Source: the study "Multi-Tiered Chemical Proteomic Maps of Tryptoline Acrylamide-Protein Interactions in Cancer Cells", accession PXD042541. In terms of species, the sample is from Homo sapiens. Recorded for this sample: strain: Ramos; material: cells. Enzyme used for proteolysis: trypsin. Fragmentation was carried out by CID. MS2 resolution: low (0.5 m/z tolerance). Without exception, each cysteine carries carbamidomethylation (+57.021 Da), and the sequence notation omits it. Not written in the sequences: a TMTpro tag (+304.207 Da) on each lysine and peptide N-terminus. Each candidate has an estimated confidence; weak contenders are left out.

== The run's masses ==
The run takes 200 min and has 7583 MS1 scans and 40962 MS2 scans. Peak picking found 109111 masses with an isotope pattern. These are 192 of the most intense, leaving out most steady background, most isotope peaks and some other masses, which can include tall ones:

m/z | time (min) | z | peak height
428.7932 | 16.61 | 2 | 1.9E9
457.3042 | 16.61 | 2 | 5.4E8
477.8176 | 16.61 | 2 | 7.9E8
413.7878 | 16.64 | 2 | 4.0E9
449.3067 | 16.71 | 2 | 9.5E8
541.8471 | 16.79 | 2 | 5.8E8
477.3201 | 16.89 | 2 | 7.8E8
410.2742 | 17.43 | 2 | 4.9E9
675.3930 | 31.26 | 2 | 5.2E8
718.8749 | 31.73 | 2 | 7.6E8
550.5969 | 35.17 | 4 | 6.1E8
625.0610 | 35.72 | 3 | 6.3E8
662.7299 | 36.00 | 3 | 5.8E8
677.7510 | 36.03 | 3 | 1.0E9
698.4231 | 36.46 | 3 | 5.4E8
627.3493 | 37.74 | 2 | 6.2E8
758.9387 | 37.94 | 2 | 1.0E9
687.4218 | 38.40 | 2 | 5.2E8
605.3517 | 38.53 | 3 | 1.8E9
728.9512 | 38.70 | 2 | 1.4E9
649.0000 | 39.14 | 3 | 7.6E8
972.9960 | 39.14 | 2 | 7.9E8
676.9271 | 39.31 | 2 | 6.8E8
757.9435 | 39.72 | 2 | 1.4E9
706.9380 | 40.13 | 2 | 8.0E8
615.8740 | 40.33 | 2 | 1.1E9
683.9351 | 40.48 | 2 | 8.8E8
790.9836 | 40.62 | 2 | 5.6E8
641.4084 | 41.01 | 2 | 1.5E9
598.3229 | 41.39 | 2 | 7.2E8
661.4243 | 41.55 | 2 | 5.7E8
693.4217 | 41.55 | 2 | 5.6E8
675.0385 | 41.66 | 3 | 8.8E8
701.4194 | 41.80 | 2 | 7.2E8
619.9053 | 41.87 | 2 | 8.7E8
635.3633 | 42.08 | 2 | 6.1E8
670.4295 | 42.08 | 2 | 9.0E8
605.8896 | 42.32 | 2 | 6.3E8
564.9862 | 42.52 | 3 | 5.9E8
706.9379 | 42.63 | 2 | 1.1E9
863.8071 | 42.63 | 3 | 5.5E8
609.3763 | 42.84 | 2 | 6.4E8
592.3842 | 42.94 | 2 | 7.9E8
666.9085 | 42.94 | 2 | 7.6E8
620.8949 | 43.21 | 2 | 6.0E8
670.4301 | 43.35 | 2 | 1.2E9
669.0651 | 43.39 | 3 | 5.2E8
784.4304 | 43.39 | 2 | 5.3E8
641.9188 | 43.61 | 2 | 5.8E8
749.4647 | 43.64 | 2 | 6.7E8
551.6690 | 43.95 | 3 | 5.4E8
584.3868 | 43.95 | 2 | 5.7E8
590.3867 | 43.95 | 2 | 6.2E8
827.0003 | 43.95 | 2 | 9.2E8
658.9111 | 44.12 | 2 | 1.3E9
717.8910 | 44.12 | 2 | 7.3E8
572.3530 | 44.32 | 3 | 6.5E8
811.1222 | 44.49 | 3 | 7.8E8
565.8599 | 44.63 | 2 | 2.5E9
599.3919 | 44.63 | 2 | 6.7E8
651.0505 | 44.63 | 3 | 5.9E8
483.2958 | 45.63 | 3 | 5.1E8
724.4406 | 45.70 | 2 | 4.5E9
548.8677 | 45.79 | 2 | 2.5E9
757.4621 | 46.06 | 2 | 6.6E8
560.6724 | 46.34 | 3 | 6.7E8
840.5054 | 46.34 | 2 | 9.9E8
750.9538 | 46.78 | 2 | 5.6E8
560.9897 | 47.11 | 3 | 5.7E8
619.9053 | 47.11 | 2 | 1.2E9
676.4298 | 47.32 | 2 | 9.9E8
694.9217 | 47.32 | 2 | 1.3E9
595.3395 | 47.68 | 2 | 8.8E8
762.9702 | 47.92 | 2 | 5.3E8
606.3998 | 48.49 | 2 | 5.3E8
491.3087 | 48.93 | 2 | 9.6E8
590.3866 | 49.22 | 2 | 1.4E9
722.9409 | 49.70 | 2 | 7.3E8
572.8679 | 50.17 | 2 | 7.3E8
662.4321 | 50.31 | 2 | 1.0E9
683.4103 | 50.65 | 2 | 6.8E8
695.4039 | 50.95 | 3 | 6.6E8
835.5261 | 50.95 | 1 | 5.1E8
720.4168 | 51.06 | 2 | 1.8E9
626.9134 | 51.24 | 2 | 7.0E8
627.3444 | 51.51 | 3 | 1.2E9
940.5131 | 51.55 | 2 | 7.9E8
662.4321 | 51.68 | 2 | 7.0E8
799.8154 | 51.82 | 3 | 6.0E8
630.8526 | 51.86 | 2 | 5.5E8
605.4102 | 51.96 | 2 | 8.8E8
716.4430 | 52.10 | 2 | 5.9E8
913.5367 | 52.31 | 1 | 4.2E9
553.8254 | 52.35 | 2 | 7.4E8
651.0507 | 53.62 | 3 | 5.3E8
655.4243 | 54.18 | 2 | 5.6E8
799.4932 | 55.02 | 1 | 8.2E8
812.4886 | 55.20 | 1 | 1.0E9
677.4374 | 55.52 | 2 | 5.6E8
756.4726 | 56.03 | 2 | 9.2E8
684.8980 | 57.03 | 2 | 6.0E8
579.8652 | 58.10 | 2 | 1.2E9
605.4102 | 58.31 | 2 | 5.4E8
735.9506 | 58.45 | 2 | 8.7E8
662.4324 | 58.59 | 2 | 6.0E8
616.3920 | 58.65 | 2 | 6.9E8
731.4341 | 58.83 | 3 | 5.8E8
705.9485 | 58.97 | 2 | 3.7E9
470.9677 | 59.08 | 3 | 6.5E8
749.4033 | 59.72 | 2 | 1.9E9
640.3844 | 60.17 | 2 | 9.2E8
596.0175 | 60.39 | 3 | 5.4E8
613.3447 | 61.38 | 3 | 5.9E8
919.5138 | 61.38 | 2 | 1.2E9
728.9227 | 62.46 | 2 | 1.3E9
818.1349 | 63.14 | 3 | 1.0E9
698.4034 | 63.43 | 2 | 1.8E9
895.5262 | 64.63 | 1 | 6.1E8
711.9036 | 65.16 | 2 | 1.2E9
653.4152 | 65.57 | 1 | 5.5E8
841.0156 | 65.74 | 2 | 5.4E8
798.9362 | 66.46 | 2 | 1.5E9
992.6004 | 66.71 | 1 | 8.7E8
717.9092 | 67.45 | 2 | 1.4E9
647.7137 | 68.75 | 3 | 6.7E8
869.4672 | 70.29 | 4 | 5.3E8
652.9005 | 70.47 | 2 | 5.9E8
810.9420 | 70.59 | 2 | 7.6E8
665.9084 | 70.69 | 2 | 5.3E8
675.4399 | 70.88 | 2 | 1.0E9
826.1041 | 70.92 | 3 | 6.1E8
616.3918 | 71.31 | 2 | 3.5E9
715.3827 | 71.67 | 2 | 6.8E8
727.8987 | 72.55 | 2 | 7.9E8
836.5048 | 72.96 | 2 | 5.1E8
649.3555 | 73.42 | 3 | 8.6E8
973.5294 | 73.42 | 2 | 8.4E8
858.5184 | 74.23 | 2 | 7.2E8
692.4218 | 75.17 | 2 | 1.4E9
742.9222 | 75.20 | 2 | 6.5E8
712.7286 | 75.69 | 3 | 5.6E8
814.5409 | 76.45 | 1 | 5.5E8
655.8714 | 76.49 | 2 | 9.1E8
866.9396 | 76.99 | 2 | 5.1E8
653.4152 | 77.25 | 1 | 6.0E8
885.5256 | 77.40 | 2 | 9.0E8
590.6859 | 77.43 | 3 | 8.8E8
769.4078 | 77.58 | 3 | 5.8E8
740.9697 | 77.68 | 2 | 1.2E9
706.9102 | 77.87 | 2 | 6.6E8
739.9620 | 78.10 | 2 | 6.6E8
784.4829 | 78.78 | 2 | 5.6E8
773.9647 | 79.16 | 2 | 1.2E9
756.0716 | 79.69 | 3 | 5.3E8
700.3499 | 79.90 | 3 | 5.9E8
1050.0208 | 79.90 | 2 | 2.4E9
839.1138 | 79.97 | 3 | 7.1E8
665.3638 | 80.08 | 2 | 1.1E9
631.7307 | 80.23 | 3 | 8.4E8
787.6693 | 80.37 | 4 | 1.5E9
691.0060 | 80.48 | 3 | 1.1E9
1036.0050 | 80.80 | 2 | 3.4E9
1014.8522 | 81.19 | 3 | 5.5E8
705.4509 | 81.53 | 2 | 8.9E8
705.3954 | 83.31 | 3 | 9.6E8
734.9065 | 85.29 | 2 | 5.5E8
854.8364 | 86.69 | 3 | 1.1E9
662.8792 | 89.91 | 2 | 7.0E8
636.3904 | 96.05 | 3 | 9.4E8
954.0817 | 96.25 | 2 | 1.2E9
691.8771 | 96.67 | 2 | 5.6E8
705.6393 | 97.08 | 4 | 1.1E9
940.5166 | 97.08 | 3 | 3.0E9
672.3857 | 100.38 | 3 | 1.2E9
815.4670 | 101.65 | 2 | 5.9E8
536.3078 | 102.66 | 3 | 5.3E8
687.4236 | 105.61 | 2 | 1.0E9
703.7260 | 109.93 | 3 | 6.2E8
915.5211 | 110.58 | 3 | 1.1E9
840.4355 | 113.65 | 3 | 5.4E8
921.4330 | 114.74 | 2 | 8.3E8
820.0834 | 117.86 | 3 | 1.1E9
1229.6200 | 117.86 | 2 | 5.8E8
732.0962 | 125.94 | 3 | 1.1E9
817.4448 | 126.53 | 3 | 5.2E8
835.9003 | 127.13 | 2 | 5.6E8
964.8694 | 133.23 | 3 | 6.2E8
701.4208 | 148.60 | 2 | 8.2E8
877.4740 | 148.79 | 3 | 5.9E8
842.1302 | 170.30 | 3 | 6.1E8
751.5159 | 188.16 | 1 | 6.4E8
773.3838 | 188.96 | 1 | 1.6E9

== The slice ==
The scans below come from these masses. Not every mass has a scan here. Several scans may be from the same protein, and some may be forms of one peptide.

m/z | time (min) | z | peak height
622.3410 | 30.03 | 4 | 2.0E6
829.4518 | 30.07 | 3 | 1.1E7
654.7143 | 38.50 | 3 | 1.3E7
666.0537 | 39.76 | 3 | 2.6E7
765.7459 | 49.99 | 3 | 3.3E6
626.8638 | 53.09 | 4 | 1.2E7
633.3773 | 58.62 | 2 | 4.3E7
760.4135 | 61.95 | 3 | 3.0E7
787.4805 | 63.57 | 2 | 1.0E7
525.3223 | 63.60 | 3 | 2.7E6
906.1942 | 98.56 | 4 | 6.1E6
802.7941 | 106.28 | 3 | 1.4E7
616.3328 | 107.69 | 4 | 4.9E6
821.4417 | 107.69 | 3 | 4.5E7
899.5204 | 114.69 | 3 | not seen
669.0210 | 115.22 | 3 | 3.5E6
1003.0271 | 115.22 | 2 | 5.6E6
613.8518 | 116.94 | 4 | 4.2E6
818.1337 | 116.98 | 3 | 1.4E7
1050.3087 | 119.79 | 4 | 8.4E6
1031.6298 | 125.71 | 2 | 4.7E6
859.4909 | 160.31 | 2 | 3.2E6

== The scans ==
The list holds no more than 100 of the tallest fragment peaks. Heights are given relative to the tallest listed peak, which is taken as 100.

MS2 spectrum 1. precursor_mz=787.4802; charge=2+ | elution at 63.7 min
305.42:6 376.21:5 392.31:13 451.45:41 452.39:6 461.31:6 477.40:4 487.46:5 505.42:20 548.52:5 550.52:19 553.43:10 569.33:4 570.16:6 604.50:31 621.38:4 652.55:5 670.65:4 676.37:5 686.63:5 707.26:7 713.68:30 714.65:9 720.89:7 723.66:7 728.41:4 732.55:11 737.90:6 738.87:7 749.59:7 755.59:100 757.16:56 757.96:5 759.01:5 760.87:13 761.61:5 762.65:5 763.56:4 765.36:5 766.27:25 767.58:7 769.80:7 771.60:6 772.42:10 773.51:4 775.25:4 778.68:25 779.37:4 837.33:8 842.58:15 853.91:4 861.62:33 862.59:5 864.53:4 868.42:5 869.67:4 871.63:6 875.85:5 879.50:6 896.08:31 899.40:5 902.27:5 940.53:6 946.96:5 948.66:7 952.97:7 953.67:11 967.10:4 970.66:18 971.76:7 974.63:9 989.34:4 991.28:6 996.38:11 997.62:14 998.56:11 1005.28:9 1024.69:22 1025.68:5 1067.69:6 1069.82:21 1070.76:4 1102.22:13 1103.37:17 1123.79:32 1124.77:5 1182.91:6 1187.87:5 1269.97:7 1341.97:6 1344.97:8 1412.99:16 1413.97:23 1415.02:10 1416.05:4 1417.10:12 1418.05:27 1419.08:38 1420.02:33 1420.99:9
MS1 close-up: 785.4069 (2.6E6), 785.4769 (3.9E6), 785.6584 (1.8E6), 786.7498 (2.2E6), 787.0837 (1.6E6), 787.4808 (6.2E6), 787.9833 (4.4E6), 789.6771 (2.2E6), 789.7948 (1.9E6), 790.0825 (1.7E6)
Matched peaks:
m/z 451.45: y1
m/z 550.52: y2
m/z 713.68: y3
m/z 842.58: y4
m/z 970.66: y5
m/z 1069.82: y6
m/z 1182.91: y7
m/z 392.31: b1
m/z 505.42: b2
m/z 604.50: b3
m/z 732.55: b4
m/z 861.62: b5
m/z 1024.69: b6
m/z 1123.79: b7
m/z 953.67: y5-17
m/z 487.46: b2-18
m/z 477.40: a2
m/z 778.68: precursor-18^2
m/z 452.39: y1 13C
m/z 714.65: y3 13C
m/z 862.59: b5 13C
m/z 971.76: y5 13C
m/z 1025.68: b6 13C
m/z 1070.76: y6 13C
m/z 1124.77: b7 13C
Assignment: SIVQEYVK (confidence 99%)

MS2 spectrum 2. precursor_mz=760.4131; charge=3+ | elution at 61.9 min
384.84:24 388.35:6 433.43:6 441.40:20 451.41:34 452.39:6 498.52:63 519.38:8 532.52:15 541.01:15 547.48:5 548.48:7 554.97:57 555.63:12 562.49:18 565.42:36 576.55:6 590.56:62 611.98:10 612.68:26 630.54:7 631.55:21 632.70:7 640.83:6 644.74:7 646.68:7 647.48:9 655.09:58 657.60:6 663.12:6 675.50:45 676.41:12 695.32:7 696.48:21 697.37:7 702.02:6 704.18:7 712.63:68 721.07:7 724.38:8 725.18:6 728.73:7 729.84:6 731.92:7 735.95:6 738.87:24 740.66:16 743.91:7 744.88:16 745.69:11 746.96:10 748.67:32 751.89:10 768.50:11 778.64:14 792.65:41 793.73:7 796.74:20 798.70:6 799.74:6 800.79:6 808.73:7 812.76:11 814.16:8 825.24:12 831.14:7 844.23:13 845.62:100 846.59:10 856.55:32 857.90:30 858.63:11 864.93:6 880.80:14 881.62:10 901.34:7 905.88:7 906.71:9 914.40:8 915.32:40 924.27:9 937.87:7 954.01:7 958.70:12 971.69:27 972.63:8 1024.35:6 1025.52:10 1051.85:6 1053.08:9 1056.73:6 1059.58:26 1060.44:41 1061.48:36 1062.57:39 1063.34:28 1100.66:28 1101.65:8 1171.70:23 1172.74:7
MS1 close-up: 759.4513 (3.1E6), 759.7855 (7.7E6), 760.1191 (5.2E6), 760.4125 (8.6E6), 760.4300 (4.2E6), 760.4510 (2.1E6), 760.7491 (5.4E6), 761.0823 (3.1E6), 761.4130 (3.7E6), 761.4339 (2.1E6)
Matched peaks:
m/z 451.41: y1
m/z 565.42: y2
m/z 696.48: y3
m/z 856.55: y4
m/z 971.69: y5
m/z 1100.66: y6
m/z 1171.70: y7
m/z 825.24: y11^2
m/z 924.27: y13^2
m/z 532.52: b2
m/z 631.55: b3
m/z 768.50: b4
m/z 384.84: b4^2
m/z 441.40: b5^2
m/z 498.52: b6^2
m/z 554.97: b7^2
m/z 590.56: b8^2
m/z 655.09: b9^2
m/z 712.63: b10^2
m/z 792.65: b11^2
m/z 857.90: b12^2
m/z 915.32: b13^2
m/z 547.48: y2-18
m/z 548.48: y2-17
m/z 452.39: y1 13C
m/z 632.70: b3 13C
m/z 697.37: y3 13C
m/z 972.63: y5 13C
m/z 1101.65: y6 13C
m/z 1172.74: y7 13C
Assignment: QVVHLNLAEDCMNK (confidence 99%)

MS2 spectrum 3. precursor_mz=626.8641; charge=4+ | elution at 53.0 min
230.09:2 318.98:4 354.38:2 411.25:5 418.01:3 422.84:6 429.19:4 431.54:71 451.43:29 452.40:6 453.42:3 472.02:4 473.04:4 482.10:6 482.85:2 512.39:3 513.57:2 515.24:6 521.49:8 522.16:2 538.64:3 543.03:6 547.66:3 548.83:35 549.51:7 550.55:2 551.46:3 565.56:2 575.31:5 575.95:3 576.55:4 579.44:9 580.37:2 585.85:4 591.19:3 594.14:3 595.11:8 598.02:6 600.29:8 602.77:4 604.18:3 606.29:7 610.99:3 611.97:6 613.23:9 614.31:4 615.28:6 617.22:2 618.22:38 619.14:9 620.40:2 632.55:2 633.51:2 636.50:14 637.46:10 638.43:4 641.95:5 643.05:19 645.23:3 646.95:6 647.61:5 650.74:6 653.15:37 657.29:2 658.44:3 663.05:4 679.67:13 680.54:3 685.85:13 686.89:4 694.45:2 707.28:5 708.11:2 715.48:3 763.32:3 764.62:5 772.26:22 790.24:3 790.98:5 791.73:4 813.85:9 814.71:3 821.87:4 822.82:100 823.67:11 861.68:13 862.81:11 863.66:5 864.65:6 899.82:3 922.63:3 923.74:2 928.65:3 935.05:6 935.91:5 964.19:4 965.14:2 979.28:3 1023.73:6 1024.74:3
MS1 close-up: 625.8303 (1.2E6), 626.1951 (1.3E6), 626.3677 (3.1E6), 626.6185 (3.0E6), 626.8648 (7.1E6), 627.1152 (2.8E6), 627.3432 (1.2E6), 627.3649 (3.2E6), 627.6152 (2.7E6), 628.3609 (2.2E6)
Matched peaks:
m/z 451.43: y1
m/z 579.44: y2
m/z 636.50: y3
m/z 764.62: y5
m/z 861.68: y6
m/z 431.54: y6^2
m/z 694.45: b3
m/z 643.05: b6^2
m/z 772.26: b8^2
m/z 822.82: b9^2
m/z 452.40: y1 13C
m/z 580.37: y2 13C
Assignment: EFLSAKEETPGAGQK (confidence 99%)

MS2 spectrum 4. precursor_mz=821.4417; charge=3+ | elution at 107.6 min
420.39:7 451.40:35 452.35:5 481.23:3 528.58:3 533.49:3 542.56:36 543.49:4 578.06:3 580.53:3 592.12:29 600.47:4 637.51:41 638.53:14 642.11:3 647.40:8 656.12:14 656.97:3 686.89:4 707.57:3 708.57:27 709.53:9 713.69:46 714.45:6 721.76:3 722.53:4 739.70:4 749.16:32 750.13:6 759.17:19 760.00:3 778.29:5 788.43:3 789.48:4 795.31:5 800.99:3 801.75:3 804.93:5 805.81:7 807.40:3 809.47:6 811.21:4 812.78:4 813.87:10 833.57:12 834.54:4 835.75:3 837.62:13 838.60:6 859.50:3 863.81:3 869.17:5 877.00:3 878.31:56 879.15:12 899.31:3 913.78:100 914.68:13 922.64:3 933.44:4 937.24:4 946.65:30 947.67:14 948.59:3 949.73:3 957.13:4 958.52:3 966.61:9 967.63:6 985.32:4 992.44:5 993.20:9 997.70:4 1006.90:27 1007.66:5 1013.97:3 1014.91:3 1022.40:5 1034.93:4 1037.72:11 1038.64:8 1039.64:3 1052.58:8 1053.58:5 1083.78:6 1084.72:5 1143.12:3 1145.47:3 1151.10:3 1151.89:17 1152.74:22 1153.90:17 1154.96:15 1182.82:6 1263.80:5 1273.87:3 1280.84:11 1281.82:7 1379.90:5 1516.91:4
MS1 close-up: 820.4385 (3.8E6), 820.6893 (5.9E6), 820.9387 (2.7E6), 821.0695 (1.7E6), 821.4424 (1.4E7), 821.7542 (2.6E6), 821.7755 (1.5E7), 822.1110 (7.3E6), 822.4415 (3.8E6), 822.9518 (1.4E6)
Matched peaks:
m/z 451.40: y1
m/z 637.51: y2
m/z 708.57: y3
m/z 837.62: y4
m/z 966.61: y5
m/z 1037.72: y6
m/z 1152.74: y7
m/z 1280.84: y8
m/z 1379.90: y9
m/z 1516.91: y10
m/z 759.17: y10^2
m/z 420.39: b1
m/z 533.49: b2
m/z 647.40: b3
m/z 833.57: b4
m/z 946.65: b5
m/z 1083.78: b6
m/z 542.56: b6^2
m/z 1182.82: b7
m/z 592.12: b7^2
m/z 656.12: b8^2
m/z 713.69: b9^2
m/z 749.16: b10^2
m/z 813.87: b11^2
m/z 878.31: b12^2
m/z 913.78: b13^2
m/z 1006.90: b14^2
m/z 452.35: y1 13C
m/z 638.53: y2 13C
m/z 709.53: y3 13C
m/z 834.54: b4 13C
m/z 838.60: y4 13C
m/z 947.67: b5 13C
m/z 967.63: y5 13C
m/z 1038.64: y6 13C
m/z 1153.90: y7 13C
m/z 1281.82: y8 13C
Assignment: DLNWIHVQDAEEAWK (confidence 99%)

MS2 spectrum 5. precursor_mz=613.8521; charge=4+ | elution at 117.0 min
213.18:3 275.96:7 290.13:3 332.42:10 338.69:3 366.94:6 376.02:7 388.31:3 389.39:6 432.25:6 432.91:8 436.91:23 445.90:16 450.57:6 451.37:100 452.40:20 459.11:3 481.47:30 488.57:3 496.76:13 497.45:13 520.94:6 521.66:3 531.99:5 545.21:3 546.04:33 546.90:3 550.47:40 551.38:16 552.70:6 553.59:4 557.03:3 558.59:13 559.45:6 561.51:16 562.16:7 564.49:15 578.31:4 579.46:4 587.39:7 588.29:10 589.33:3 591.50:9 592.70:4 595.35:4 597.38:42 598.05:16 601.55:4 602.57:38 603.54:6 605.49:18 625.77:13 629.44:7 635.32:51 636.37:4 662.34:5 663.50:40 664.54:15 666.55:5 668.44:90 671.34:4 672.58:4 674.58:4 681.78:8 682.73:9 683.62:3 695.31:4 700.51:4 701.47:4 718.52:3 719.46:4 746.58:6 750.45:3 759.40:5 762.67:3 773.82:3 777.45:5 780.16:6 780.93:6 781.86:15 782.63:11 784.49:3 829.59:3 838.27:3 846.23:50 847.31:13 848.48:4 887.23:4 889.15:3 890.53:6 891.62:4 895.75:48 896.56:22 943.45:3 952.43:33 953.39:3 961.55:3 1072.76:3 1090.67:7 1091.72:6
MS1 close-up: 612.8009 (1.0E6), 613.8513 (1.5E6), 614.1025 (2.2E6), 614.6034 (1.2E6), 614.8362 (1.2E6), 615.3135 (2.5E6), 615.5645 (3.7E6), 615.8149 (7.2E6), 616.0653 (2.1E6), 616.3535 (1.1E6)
Matched peaks:
m/z 451.37: y1
m/z 550.47: y2
m/z 663.50: y3
m/z 332.42: y3^2
m/z 762.67: y4
m/z 561.51: y7^2
m/z 625.77: y8^2
m/z 681.78: y9^2
m/z 781.86: y11^2
m/z 777.45: b4
m/z 890.53: b5
m/z 445.90: b5^2
m/z 961.55: b6
m/z 481.47: b6^2
m/z 1090.67: b7
m/z 546.04: b7^2
m/z 602.57: b8^2
m/z 846.23: b12^2
m/z 895.75: b13^2
m/z 952.43: b14^2
m/z 452.40: y1 13C
m/z 551.38: y2 13C
m/z 664.54: y3 13C
m/z 891.62: b5 13C
m/z 1091.72: b7 13C
Assignment: QDQTLAELQNNMVLVK (confidence 99%)

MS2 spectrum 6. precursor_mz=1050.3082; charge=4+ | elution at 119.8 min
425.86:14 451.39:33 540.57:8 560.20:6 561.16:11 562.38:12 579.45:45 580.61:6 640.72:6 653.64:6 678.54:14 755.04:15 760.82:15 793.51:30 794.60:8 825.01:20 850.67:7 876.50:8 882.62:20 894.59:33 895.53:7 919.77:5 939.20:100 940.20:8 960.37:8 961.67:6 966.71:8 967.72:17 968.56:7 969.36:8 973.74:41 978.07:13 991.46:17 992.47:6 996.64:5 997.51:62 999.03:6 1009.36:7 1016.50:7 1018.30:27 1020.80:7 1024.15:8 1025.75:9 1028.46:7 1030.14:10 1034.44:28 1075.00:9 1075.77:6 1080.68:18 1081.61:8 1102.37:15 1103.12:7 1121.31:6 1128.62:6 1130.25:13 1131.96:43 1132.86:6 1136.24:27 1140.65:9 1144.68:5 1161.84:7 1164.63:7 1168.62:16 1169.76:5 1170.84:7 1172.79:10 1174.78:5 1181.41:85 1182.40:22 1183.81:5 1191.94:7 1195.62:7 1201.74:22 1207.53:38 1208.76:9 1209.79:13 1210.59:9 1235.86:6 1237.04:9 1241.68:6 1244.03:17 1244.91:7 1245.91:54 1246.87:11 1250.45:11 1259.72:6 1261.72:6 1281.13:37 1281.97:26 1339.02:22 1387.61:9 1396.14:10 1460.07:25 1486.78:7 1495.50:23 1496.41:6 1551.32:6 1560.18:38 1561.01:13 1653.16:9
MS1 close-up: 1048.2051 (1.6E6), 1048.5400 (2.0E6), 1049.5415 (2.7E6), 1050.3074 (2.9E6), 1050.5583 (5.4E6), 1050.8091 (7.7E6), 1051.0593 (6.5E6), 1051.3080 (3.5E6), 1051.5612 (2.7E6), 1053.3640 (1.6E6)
Matched peaks:
m/z 451.39: y1
m/z 579.45: y2
m/z 678.54: y3
m/z 793.51: y4
m/z 894.59: y5
m/z 1080.68: y6
m/z 1209.79: y7
m/z 969.36: y14^2
m/z 1025.75: y15^2
m/z 1161.84: y18^2
m/z 850.67: b2
m/z 425.86: b2^2
m/z 653.64: b6^2
m/z 825.01: b9^2
m/z 882.62: b10^2
m/z 939.20: b11^2
m/z 967.72: b12^2
m/z 1018.30: b13^2
m/z 1075.00: b14^2
m/z 1131.96: b15^2
m/z 1181.41: b16^2
m/z 1245.91: b17^2
m/z 1281.13: b18^2
m/z 1339.02: b19^2
m/z 1396.14: b20^2
m/z 1460.07: b21^2
m/z 1495.50: b22^2
m/z 1560.18: b23^2
m/z 1653.16: b24^2
m/z 562.38: y2-17
m/z 876.50: y5-18
m/z 580.61: y2 13C
m/z 794.60: y4 13C
m/z 895.53: y5 13C
m/z 1081.61: y6 13C
m/z 1210.59: y7 13C
Assignment: LKPGDWSQQDIGTNLVEADNQAEWTDVQK (confidence 99%)

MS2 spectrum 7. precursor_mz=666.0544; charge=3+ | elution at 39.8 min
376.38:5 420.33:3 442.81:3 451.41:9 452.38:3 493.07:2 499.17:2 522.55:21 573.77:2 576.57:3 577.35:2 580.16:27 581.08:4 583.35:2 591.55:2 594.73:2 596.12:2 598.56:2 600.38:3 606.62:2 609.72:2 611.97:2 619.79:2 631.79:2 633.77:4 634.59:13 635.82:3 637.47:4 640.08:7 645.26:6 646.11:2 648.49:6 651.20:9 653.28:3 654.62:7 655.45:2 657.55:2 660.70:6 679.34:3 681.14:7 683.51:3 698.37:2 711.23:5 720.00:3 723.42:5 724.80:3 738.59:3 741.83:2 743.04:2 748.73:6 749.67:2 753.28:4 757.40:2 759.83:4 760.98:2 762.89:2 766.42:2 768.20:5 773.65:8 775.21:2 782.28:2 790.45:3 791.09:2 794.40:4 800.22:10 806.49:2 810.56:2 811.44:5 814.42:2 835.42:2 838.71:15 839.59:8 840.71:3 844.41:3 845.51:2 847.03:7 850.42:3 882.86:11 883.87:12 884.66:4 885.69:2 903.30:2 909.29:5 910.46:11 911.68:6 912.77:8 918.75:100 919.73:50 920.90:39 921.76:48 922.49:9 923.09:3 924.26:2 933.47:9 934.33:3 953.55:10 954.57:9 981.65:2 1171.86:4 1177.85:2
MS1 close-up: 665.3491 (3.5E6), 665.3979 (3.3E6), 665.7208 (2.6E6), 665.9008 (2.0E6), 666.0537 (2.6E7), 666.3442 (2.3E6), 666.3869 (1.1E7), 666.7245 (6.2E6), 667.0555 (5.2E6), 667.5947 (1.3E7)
Matched peaks:
m/z 451.41: y1
m/z 883.87: y2
m/z 522.55: y3^2
m/z 580.16: y4^2
m/z 376.38: b1
m/z 576.57: b3
m/z 838.71: b5
m/z 953.55: b6
m/z 452.38: y1 13C
m/z 839.59: b5 13C
Assignment: ATVFDDCKK (confidence 90%)

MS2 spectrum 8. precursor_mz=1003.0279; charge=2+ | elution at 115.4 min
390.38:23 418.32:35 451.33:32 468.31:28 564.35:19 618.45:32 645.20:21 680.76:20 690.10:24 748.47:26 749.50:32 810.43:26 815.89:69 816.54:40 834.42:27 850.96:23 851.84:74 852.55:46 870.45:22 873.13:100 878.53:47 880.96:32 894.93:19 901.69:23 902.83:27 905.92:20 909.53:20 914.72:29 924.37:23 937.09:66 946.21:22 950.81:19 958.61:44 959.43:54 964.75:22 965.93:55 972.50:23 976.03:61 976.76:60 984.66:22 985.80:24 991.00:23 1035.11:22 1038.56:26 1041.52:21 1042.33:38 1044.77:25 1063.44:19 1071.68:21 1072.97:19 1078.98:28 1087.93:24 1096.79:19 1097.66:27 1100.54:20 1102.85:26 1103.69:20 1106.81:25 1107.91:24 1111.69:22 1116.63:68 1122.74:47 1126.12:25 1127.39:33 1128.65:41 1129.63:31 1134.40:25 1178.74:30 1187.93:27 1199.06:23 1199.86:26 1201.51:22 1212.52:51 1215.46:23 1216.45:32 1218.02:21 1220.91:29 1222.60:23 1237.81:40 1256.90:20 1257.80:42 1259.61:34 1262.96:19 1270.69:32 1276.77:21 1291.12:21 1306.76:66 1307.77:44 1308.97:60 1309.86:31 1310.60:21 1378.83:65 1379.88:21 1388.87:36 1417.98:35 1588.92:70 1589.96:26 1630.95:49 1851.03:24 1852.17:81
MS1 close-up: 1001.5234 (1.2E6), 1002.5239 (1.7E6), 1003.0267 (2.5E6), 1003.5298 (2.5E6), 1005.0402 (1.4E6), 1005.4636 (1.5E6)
Matched peaks:
m/z 964.75: y9
m/z 1127.39: y10
m/z 564.35: y10^2
m/z 418.32: b1
m/z 618.45: b3
m/z 878.53: b5
m/z 1041.52: b6
m/z 1128.65: b7
m/z 390.38: a1
m/z 749.50: y6 or b4
m/z 1129.63: b7 13C
Assignment: IAEMEYSGANSIFLR (confidence 90%)

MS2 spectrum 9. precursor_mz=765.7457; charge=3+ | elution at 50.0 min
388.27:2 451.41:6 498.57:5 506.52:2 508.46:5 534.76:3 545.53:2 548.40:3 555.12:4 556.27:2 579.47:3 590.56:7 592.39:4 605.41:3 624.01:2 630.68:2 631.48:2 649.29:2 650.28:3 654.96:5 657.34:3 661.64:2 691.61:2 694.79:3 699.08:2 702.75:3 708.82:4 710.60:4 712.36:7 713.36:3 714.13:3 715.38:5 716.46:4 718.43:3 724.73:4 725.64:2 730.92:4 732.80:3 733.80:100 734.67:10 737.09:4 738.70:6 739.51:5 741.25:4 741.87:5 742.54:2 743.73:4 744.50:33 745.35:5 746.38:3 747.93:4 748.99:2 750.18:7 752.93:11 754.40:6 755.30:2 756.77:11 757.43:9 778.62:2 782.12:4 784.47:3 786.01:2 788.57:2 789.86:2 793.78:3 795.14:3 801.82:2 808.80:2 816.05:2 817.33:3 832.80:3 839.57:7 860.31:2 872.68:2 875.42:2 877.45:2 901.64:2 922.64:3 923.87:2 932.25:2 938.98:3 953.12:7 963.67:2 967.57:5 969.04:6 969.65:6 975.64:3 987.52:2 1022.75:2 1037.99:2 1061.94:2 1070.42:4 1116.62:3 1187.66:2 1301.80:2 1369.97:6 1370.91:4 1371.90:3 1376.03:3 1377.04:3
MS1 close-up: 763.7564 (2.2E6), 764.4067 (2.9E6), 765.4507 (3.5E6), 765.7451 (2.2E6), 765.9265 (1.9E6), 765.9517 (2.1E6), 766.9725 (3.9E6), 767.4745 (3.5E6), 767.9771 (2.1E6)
Against scan 2, the neutral mass is about 16.00 Da heavier. Shared peaks include scan 2's b3 and y1. Shifted by that mass: scan 2's y5 to 987.52, y6 to 1116.62, y7 to 1187.66.
Matched peaks:
m/z 451.41: y1
m/z 987.52: y5
m/z 1116.62: y6
m/z 1187.66: y7
m/z 631.48: b3
Assignment: QVVHLNLAEDCM[Oxidation]NK (confidence 90%)

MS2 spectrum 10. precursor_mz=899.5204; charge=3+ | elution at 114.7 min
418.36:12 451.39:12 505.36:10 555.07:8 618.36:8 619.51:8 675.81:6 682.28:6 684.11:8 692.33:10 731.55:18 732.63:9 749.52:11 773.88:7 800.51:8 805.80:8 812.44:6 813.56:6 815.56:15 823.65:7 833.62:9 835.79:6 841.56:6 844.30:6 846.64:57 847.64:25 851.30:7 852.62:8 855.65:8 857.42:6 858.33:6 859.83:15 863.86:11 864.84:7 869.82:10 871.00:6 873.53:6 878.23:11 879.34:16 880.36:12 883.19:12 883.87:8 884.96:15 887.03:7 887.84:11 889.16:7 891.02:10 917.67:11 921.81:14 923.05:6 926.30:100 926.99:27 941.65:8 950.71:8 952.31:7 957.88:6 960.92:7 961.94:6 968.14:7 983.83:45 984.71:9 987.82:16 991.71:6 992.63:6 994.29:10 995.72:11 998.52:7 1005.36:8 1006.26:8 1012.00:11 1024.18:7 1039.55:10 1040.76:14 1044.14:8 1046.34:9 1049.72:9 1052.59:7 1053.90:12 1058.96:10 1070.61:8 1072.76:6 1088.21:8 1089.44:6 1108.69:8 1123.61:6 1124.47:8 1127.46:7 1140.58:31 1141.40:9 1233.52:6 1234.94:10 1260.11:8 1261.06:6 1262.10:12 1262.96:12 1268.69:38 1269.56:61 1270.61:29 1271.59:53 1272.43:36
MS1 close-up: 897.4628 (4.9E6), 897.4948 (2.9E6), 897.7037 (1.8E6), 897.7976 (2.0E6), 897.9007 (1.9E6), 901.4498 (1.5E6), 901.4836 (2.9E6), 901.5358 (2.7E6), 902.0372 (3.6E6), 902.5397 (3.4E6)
Matched peaks:
m/z 995.72: y6
m/z 1108.69: y7
m/z 619.51: y8^2
m/z 684.11: y9^2
m/z 926.30: y14^2
m/z 983.83: y15^2
m/z 1140.58: y18^2
m/z 418.36: b1
m/z 505.36: b2
m/z 618.36: b3
m/z 731.55: b4
m/z 846.64: b5
m/z 1262.10: b18^2
m/z 732.63: b4 13C
m/z 847.64: b5 13C
Assignment: LSLLN[Deamidated]GGLQEEELSTSLKR (confidence 98%)

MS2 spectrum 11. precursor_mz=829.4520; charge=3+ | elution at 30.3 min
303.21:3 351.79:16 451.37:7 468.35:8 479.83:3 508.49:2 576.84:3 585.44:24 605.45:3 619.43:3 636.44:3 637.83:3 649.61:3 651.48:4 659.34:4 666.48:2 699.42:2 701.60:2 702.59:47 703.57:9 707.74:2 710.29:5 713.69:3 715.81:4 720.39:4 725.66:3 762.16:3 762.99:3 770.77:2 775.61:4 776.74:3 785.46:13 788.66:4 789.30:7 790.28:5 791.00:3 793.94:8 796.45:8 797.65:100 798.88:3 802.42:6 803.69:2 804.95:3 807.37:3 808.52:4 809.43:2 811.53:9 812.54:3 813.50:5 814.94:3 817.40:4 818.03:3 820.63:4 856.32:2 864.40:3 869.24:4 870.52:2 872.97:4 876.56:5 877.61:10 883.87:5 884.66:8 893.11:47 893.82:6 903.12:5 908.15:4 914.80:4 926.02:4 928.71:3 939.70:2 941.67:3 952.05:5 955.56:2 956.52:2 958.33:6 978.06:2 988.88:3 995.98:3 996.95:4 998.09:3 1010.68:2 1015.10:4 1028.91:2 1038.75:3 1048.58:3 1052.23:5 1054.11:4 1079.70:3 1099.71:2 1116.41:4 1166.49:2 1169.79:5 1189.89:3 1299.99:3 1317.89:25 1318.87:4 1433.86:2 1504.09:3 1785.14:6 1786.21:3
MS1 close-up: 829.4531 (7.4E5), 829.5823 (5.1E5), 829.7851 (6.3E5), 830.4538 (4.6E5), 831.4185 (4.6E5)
Matched peaks:
m/z 451.37: y1
m/z 508.49: y2
m/z 605.45: y3
m/z 702.59: y4
m/z 351.79: y4^2
m/z 1169.79: y8
m/z 585.44: y8^2
m/z 649.61: y9^2
m/z 713.69: y10^2
m/z 770.77: y11^2
m/z 1317.89: b9
m/z 1785.14: b13
m/z 893.11: b13^2
m/z 703.57: y4 13C
m/z 1318.87: b9 13C
m/z 1786.21: b13 13C
Assignment: LGTNQENQQPNQQPPGK (confidence 99%)

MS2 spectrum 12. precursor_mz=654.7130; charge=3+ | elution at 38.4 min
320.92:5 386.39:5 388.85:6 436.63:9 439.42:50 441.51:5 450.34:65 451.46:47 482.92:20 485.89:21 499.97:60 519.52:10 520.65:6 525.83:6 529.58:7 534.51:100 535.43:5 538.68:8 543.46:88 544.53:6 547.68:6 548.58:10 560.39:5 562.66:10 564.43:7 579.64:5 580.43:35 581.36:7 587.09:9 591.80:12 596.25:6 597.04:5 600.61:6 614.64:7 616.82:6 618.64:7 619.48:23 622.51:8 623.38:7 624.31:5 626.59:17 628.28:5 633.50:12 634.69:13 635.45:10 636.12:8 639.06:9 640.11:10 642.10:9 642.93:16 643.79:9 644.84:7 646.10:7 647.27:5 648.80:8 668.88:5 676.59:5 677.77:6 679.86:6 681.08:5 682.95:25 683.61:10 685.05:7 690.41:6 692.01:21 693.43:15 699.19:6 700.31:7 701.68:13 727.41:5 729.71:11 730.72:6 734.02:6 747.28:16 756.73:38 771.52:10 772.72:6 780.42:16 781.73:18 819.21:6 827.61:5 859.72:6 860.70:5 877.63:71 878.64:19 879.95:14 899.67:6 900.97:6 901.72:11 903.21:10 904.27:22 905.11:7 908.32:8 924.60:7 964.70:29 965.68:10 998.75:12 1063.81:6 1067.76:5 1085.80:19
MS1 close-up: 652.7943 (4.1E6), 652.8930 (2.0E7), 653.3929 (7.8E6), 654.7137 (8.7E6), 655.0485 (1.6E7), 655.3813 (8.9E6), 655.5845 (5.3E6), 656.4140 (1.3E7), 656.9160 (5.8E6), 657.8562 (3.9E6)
Matched peaks:
m/z 580.43: y2
m/z 693.43: y3
m/z 780.42: y4
m/z 877.63: y5
m/z 439.42: y5^2
m/z 964.70: y6
m/z 482.92: y6^2
m/z 1063.81: y7
m/z 771.52: b4
m/z 899.67: b5
m/z 450.34: b5^2
m/z 998.75: b6
m/z 499.97: b6^2
m/z 1085.80: b7
m/z 591.80: b8^2
m/z 692.01: b10^2
m/z 756.73: b11^2
m/z 534.51: b7-18^2
m/z 626.59: b9-18^2
m/z 543.46: b7^2 or a2
m/z 581.36: y2 13C
m/z 878.64: y5 13C
m/z 965.68: y6 13C
Assignment: EHSLQVSPSLEK (confidence 99%)

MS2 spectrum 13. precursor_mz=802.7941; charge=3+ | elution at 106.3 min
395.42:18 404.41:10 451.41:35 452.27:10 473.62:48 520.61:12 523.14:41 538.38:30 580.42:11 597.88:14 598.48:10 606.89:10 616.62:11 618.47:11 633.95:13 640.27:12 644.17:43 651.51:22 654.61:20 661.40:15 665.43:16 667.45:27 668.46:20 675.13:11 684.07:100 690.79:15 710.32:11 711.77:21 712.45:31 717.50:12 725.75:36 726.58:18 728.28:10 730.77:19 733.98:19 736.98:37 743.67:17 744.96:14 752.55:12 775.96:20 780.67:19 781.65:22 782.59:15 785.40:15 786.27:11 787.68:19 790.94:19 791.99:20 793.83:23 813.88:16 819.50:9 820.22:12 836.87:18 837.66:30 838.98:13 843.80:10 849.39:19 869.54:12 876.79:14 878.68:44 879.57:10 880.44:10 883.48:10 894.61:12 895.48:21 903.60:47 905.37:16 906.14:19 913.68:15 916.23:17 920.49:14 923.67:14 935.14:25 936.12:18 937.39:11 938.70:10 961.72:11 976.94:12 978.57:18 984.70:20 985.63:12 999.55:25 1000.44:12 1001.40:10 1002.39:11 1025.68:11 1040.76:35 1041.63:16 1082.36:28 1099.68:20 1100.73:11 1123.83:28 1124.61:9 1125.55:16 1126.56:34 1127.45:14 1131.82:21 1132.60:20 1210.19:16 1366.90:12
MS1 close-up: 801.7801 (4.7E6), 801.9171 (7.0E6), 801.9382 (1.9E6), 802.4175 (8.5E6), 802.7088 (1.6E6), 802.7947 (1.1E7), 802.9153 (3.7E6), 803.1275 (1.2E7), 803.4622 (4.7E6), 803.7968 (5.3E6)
Matched peaks:
m/z 451.41: y1
m/z 538.38: y2
m/z 651.51: y3
m/z 780.67: y4
m/z 837.66: y5
m/z 984.70: y6
m/z 1099.68: y7
m/z 606.89: y8^2
m/z 1366.90: y10
m/z 684.07: y10^2
m/z 752.55: y11^2
m/z 1002.39: y16^2
m/z 404.41: b1
m/z 618.47: b3
m/z 717.50: b4
m/z 903.60: b6
m/z 1040.76: b7
m/z 654.61: b10^2
m/z 878.68: b14^2
m/z 935.14: b15^2
m/z 978.57: b16^2
m/z 597.88: b9^2 or y8-18^2
m/z 452.27: y1 13C
m/z 985.63: y6 13C
m/z 1041.63: b7 13C
m/z 1100.73: y7 13C
Assignment: VTIVADHPGIDFGELSK (confidence 99%)

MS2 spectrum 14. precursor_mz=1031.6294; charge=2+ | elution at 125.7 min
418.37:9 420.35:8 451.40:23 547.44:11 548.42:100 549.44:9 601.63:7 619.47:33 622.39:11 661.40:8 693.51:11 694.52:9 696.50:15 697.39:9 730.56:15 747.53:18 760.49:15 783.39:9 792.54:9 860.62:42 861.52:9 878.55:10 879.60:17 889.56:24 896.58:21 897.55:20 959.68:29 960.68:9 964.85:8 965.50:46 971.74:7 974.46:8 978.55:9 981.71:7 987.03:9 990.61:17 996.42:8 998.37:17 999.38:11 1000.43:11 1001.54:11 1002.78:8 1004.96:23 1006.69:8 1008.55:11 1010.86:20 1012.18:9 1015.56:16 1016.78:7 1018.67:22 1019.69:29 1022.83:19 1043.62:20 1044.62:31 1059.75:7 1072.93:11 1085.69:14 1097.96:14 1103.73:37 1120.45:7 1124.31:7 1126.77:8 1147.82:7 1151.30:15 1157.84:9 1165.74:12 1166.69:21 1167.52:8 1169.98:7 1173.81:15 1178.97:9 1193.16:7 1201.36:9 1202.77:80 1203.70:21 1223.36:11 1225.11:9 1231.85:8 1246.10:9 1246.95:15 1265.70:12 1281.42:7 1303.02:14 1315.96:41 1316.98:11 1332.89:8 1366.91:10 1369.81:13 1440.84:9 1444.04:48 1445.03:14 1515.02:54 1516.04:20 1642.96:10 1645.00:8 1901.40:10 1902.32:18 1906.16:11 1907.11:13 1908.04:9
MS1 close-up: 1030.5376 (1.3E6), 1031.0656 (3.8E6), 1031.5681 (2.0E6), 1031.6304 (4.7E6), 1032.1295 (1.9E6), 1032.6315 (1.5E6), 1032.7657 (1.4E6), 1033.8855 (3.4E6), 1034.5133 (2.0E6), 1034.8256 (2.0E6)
Matched peaks:
m/z 451.40: y1
m/z 548.42: y2
m/z 619.47: y3
m/z 747.53: y4
m/z 860.62: y5
m/z 959.68: y6
m/z 1173.81: y8
m/z 1645.00: y12
m/z 418.37: b1
m/z 547.44: b2
m/z 661.40: b3
m/z 760.49: b4
m/z 889.56: b5
m/z 990.61: b6
m/z 1103.73: b7
m/z 1202.77: b8
m/z 1315.96: b9
m/z 1444.04: b10
m/z 1515.02: b11
m/z 1085.69: b7-18
m/z 1022.83: precursor-18^2
m/z 549.44: y2 13C
m/z 960.68: y6 13C
m/z 1203.70: b8 13C
m/z 1316.98: b9 13C
m/z 1445.03: b10 13C
Assignment: IENVETLVLQAPK (confidence 99%)

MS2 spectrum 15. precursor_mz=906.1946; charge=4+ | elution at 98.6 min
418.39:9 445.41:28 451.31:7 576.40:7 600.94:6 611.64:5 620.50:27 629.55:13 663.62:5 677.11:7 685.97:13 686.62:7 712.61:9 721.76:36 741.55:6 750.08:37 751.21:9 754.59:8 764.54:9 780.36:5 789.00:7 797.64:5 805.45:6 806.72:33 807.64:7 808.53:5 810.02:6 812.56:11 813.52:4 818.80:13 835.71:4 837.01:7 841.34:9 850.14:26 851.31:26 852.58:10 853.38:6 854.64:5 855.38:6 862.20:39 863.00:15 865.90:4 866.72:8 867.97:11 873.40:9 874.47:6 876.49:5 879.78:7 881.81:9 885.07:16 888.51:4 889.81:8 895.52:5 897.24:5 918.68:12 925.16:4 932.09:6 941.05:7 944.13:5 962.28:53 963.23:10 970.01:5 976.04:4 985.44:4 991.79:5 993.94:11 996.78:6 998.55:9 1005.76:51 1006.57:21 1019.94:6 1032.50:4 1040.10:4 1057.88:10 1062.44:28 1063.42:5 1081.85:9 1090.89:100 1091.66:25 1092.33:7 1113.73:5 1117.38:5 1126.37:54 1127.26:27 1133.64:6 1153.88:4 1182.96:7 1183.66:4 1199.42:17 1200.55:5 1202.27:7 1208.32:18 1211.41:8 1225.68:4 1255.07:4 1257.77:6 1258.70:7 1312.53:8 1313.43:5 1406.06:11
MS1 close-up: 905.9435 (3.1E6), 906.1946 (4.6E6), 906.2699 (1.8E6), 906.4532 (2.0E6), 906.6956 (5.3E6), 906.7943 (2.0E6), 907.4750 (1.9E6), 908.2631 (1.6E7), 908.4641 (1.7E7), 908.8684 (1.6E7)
Matched peaks:
m/z 985.44: y8
m/z 818.80: y14^2
m/z 862.20: y15^2
m/z 962.28: y17^2
m/z 1005.76: y18^2
m/z 1062.44: y19^2
m/z 1090.89: y20^2
m/z 1126.37: y21^2
m/z 1255.07: y24^2
m/z 1312.53: y25^2
m/z 418.39: b1
m/z 576.40: b3
m/z 764.54: b5
m/z 998.55: b7
m/z 1257.77: b10
m/z 685.97: b11^2
m/z 750.08: b13^2
m/z 806.72: b14^2
m/z 850.14: b15^2
m/z 993.94: b18^2
m/z 1057.88: b19^2
m/z 629.55: b10^2 or y5
m/z 721.76: y20-18^3 or b12^2
Assignment: IGTSTSFDSGIAGLSSISQ[Deamidated]CTSSSQLDETSHR (confidence 45%); alternatively IGTSTSFDSGIAGLSSISQCTSSSQLDETSHR selected as M+1 (confidence 35%); alternatively IGTSTSFDSGIAGLSSISQCTSSSQ[Deamidated]LDETSHR (confidence 5%)
The extra dalton could be deamidation or an isotope peak.

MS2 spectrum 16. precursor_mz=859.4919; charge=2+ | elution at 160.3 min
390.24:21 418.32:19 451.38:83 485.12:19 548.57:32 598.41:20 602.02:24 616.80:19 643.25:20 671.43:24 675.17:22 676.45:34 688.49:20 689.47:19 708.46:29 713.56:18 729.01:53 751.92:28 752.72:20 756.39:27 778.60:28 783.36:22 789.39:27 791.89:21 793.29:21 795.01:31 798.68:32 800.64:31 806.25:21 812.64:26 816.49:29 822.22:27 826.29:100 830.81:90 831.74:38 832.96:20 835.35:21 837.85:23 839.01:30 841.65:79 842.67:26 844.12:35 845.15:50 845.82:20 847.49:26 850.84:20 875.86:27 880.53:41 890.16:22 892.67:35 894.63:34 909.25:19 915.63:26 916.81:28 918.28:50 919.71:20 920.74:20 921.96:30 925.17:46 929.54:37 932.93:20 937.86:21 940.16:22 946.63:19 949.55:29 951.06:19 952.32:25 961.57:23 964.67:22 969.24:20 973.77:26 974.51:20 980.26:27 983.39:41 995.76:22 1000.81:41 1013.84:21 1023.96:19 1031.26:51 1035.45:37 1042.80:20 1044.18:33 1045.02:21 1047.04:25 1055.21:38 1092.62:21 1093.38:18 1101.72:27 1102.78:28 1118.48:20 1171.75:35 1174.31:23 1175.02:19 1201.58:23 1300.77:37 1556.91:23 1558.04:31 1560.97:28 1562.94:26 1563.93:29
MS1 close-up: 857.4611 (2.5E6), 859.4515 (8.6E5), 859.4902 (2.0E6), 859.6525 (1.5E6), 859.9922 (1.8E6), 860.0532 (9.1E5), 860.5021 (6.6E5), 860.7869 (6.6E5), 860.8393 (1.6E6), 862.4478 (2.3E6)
Matched peaks:
m/z 800.64: y7
m/z 929.54: y8
m/z 1042.80: y9
m/z 1171.75: y10
m/z 1300.77: y11
m/z 418.32: b1
m/z 676.45: b3
m/z 789.39: b4
m/z 1102.78: b7
m/z 598.41: y5-18
m/z 390.24: a1
m/z 850.84: precursor-18^2
Assignment: IEELEALLQEAR (confidence 90%)

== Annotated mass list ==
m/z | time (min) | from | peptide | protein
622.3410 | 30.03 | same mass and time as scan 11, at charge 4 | LGTNQENQQPNQQPPGK | KIF20A
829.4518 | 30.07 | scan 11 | LGTNQENQQPNQQPPGK | KIF20A
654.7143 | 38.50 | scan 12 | EHSLQVSPSLEK | KIF20A
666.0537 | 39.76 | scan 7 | ATVFDDCKK | STXBP3
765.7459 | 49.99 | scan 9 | QVVHLNLAEDCM[Oxidation]NK | STXBP3
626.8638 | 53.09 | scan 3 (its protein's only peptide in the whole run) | EFLSAKEETPGAGQK | SLC43A3 (rests on one peptide)
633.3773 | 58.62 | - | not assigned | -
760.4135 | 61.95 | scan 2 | QVVHLNLAEDCMNK | STXBP3
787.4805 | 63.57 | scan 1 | SIVQEYVK | TARBP1
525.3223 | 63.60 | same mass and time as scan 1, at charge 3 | SIVQEYVK | TARBP1
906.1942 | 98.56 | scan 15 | IGTSTSFDSGIAGLSSISQ[Deamidated]CTSSSQLDETSHR (uncertain) | KIF20A
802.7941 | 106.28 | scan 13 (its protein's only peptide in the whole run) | VTIVADHPGIDFGELSK | HMGXB4 (rests on one peptide)
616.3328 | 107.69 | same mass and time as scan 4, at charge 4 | DLNWIHVQDAEEAWK | KIF20A
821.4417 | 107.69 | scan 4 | DLNWIHVQDAEEAWK | KIF20A
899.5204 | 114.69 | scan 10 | LSLLN[Deamidated]GGLQEEELSTSLKR | KIF20A
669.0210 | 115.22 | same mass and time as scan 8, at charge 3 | IAEMEYSGANSIFLR | BYSL
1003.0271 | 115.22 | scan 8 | IAEMEYSGANSIFLR | BYSL
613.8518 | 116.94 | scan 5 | QDQTLAELQNNMVLVK | KIF20A
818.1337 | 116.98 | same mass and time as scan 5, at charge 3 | QDQTLAELQNNMVLVK | KIF20A
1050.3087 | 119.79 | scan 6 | LKPGDWSQQDIGTNLVEADNQAEWTDVQK | TARBP1
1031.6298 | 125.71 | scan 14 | IENVETLVLQAPK | KIF20A
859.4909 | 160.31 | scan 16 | IEELEALLQEAR | KIF20A

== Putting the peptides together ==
- Scans 1 and 6: 2 peptides of tRNA (guanosine(18)-2'-O)-methyltransferase TARBP1 (TARBP1, Q13395). These scans cover residues 608-615 and 1404-1432 of its 1621 residues.
- Scans 2, 7 and 9: 2 peptides of Syntaxin-binding protein 3 (STXBP3, O00186). These scans cover residues 20-28 and 344-357 of its 592 residues.
- Scans 4, 5, 10, 11, 12, 14, 15 and 16: 8 peptides of Kinesin-like protein KIF20A (KIF20A, O95235). These scans cover residues 90-102, 225-243, 251-282, 343-357, 526-537, 648-659, 785-800 and 830-846 of its 890 residues.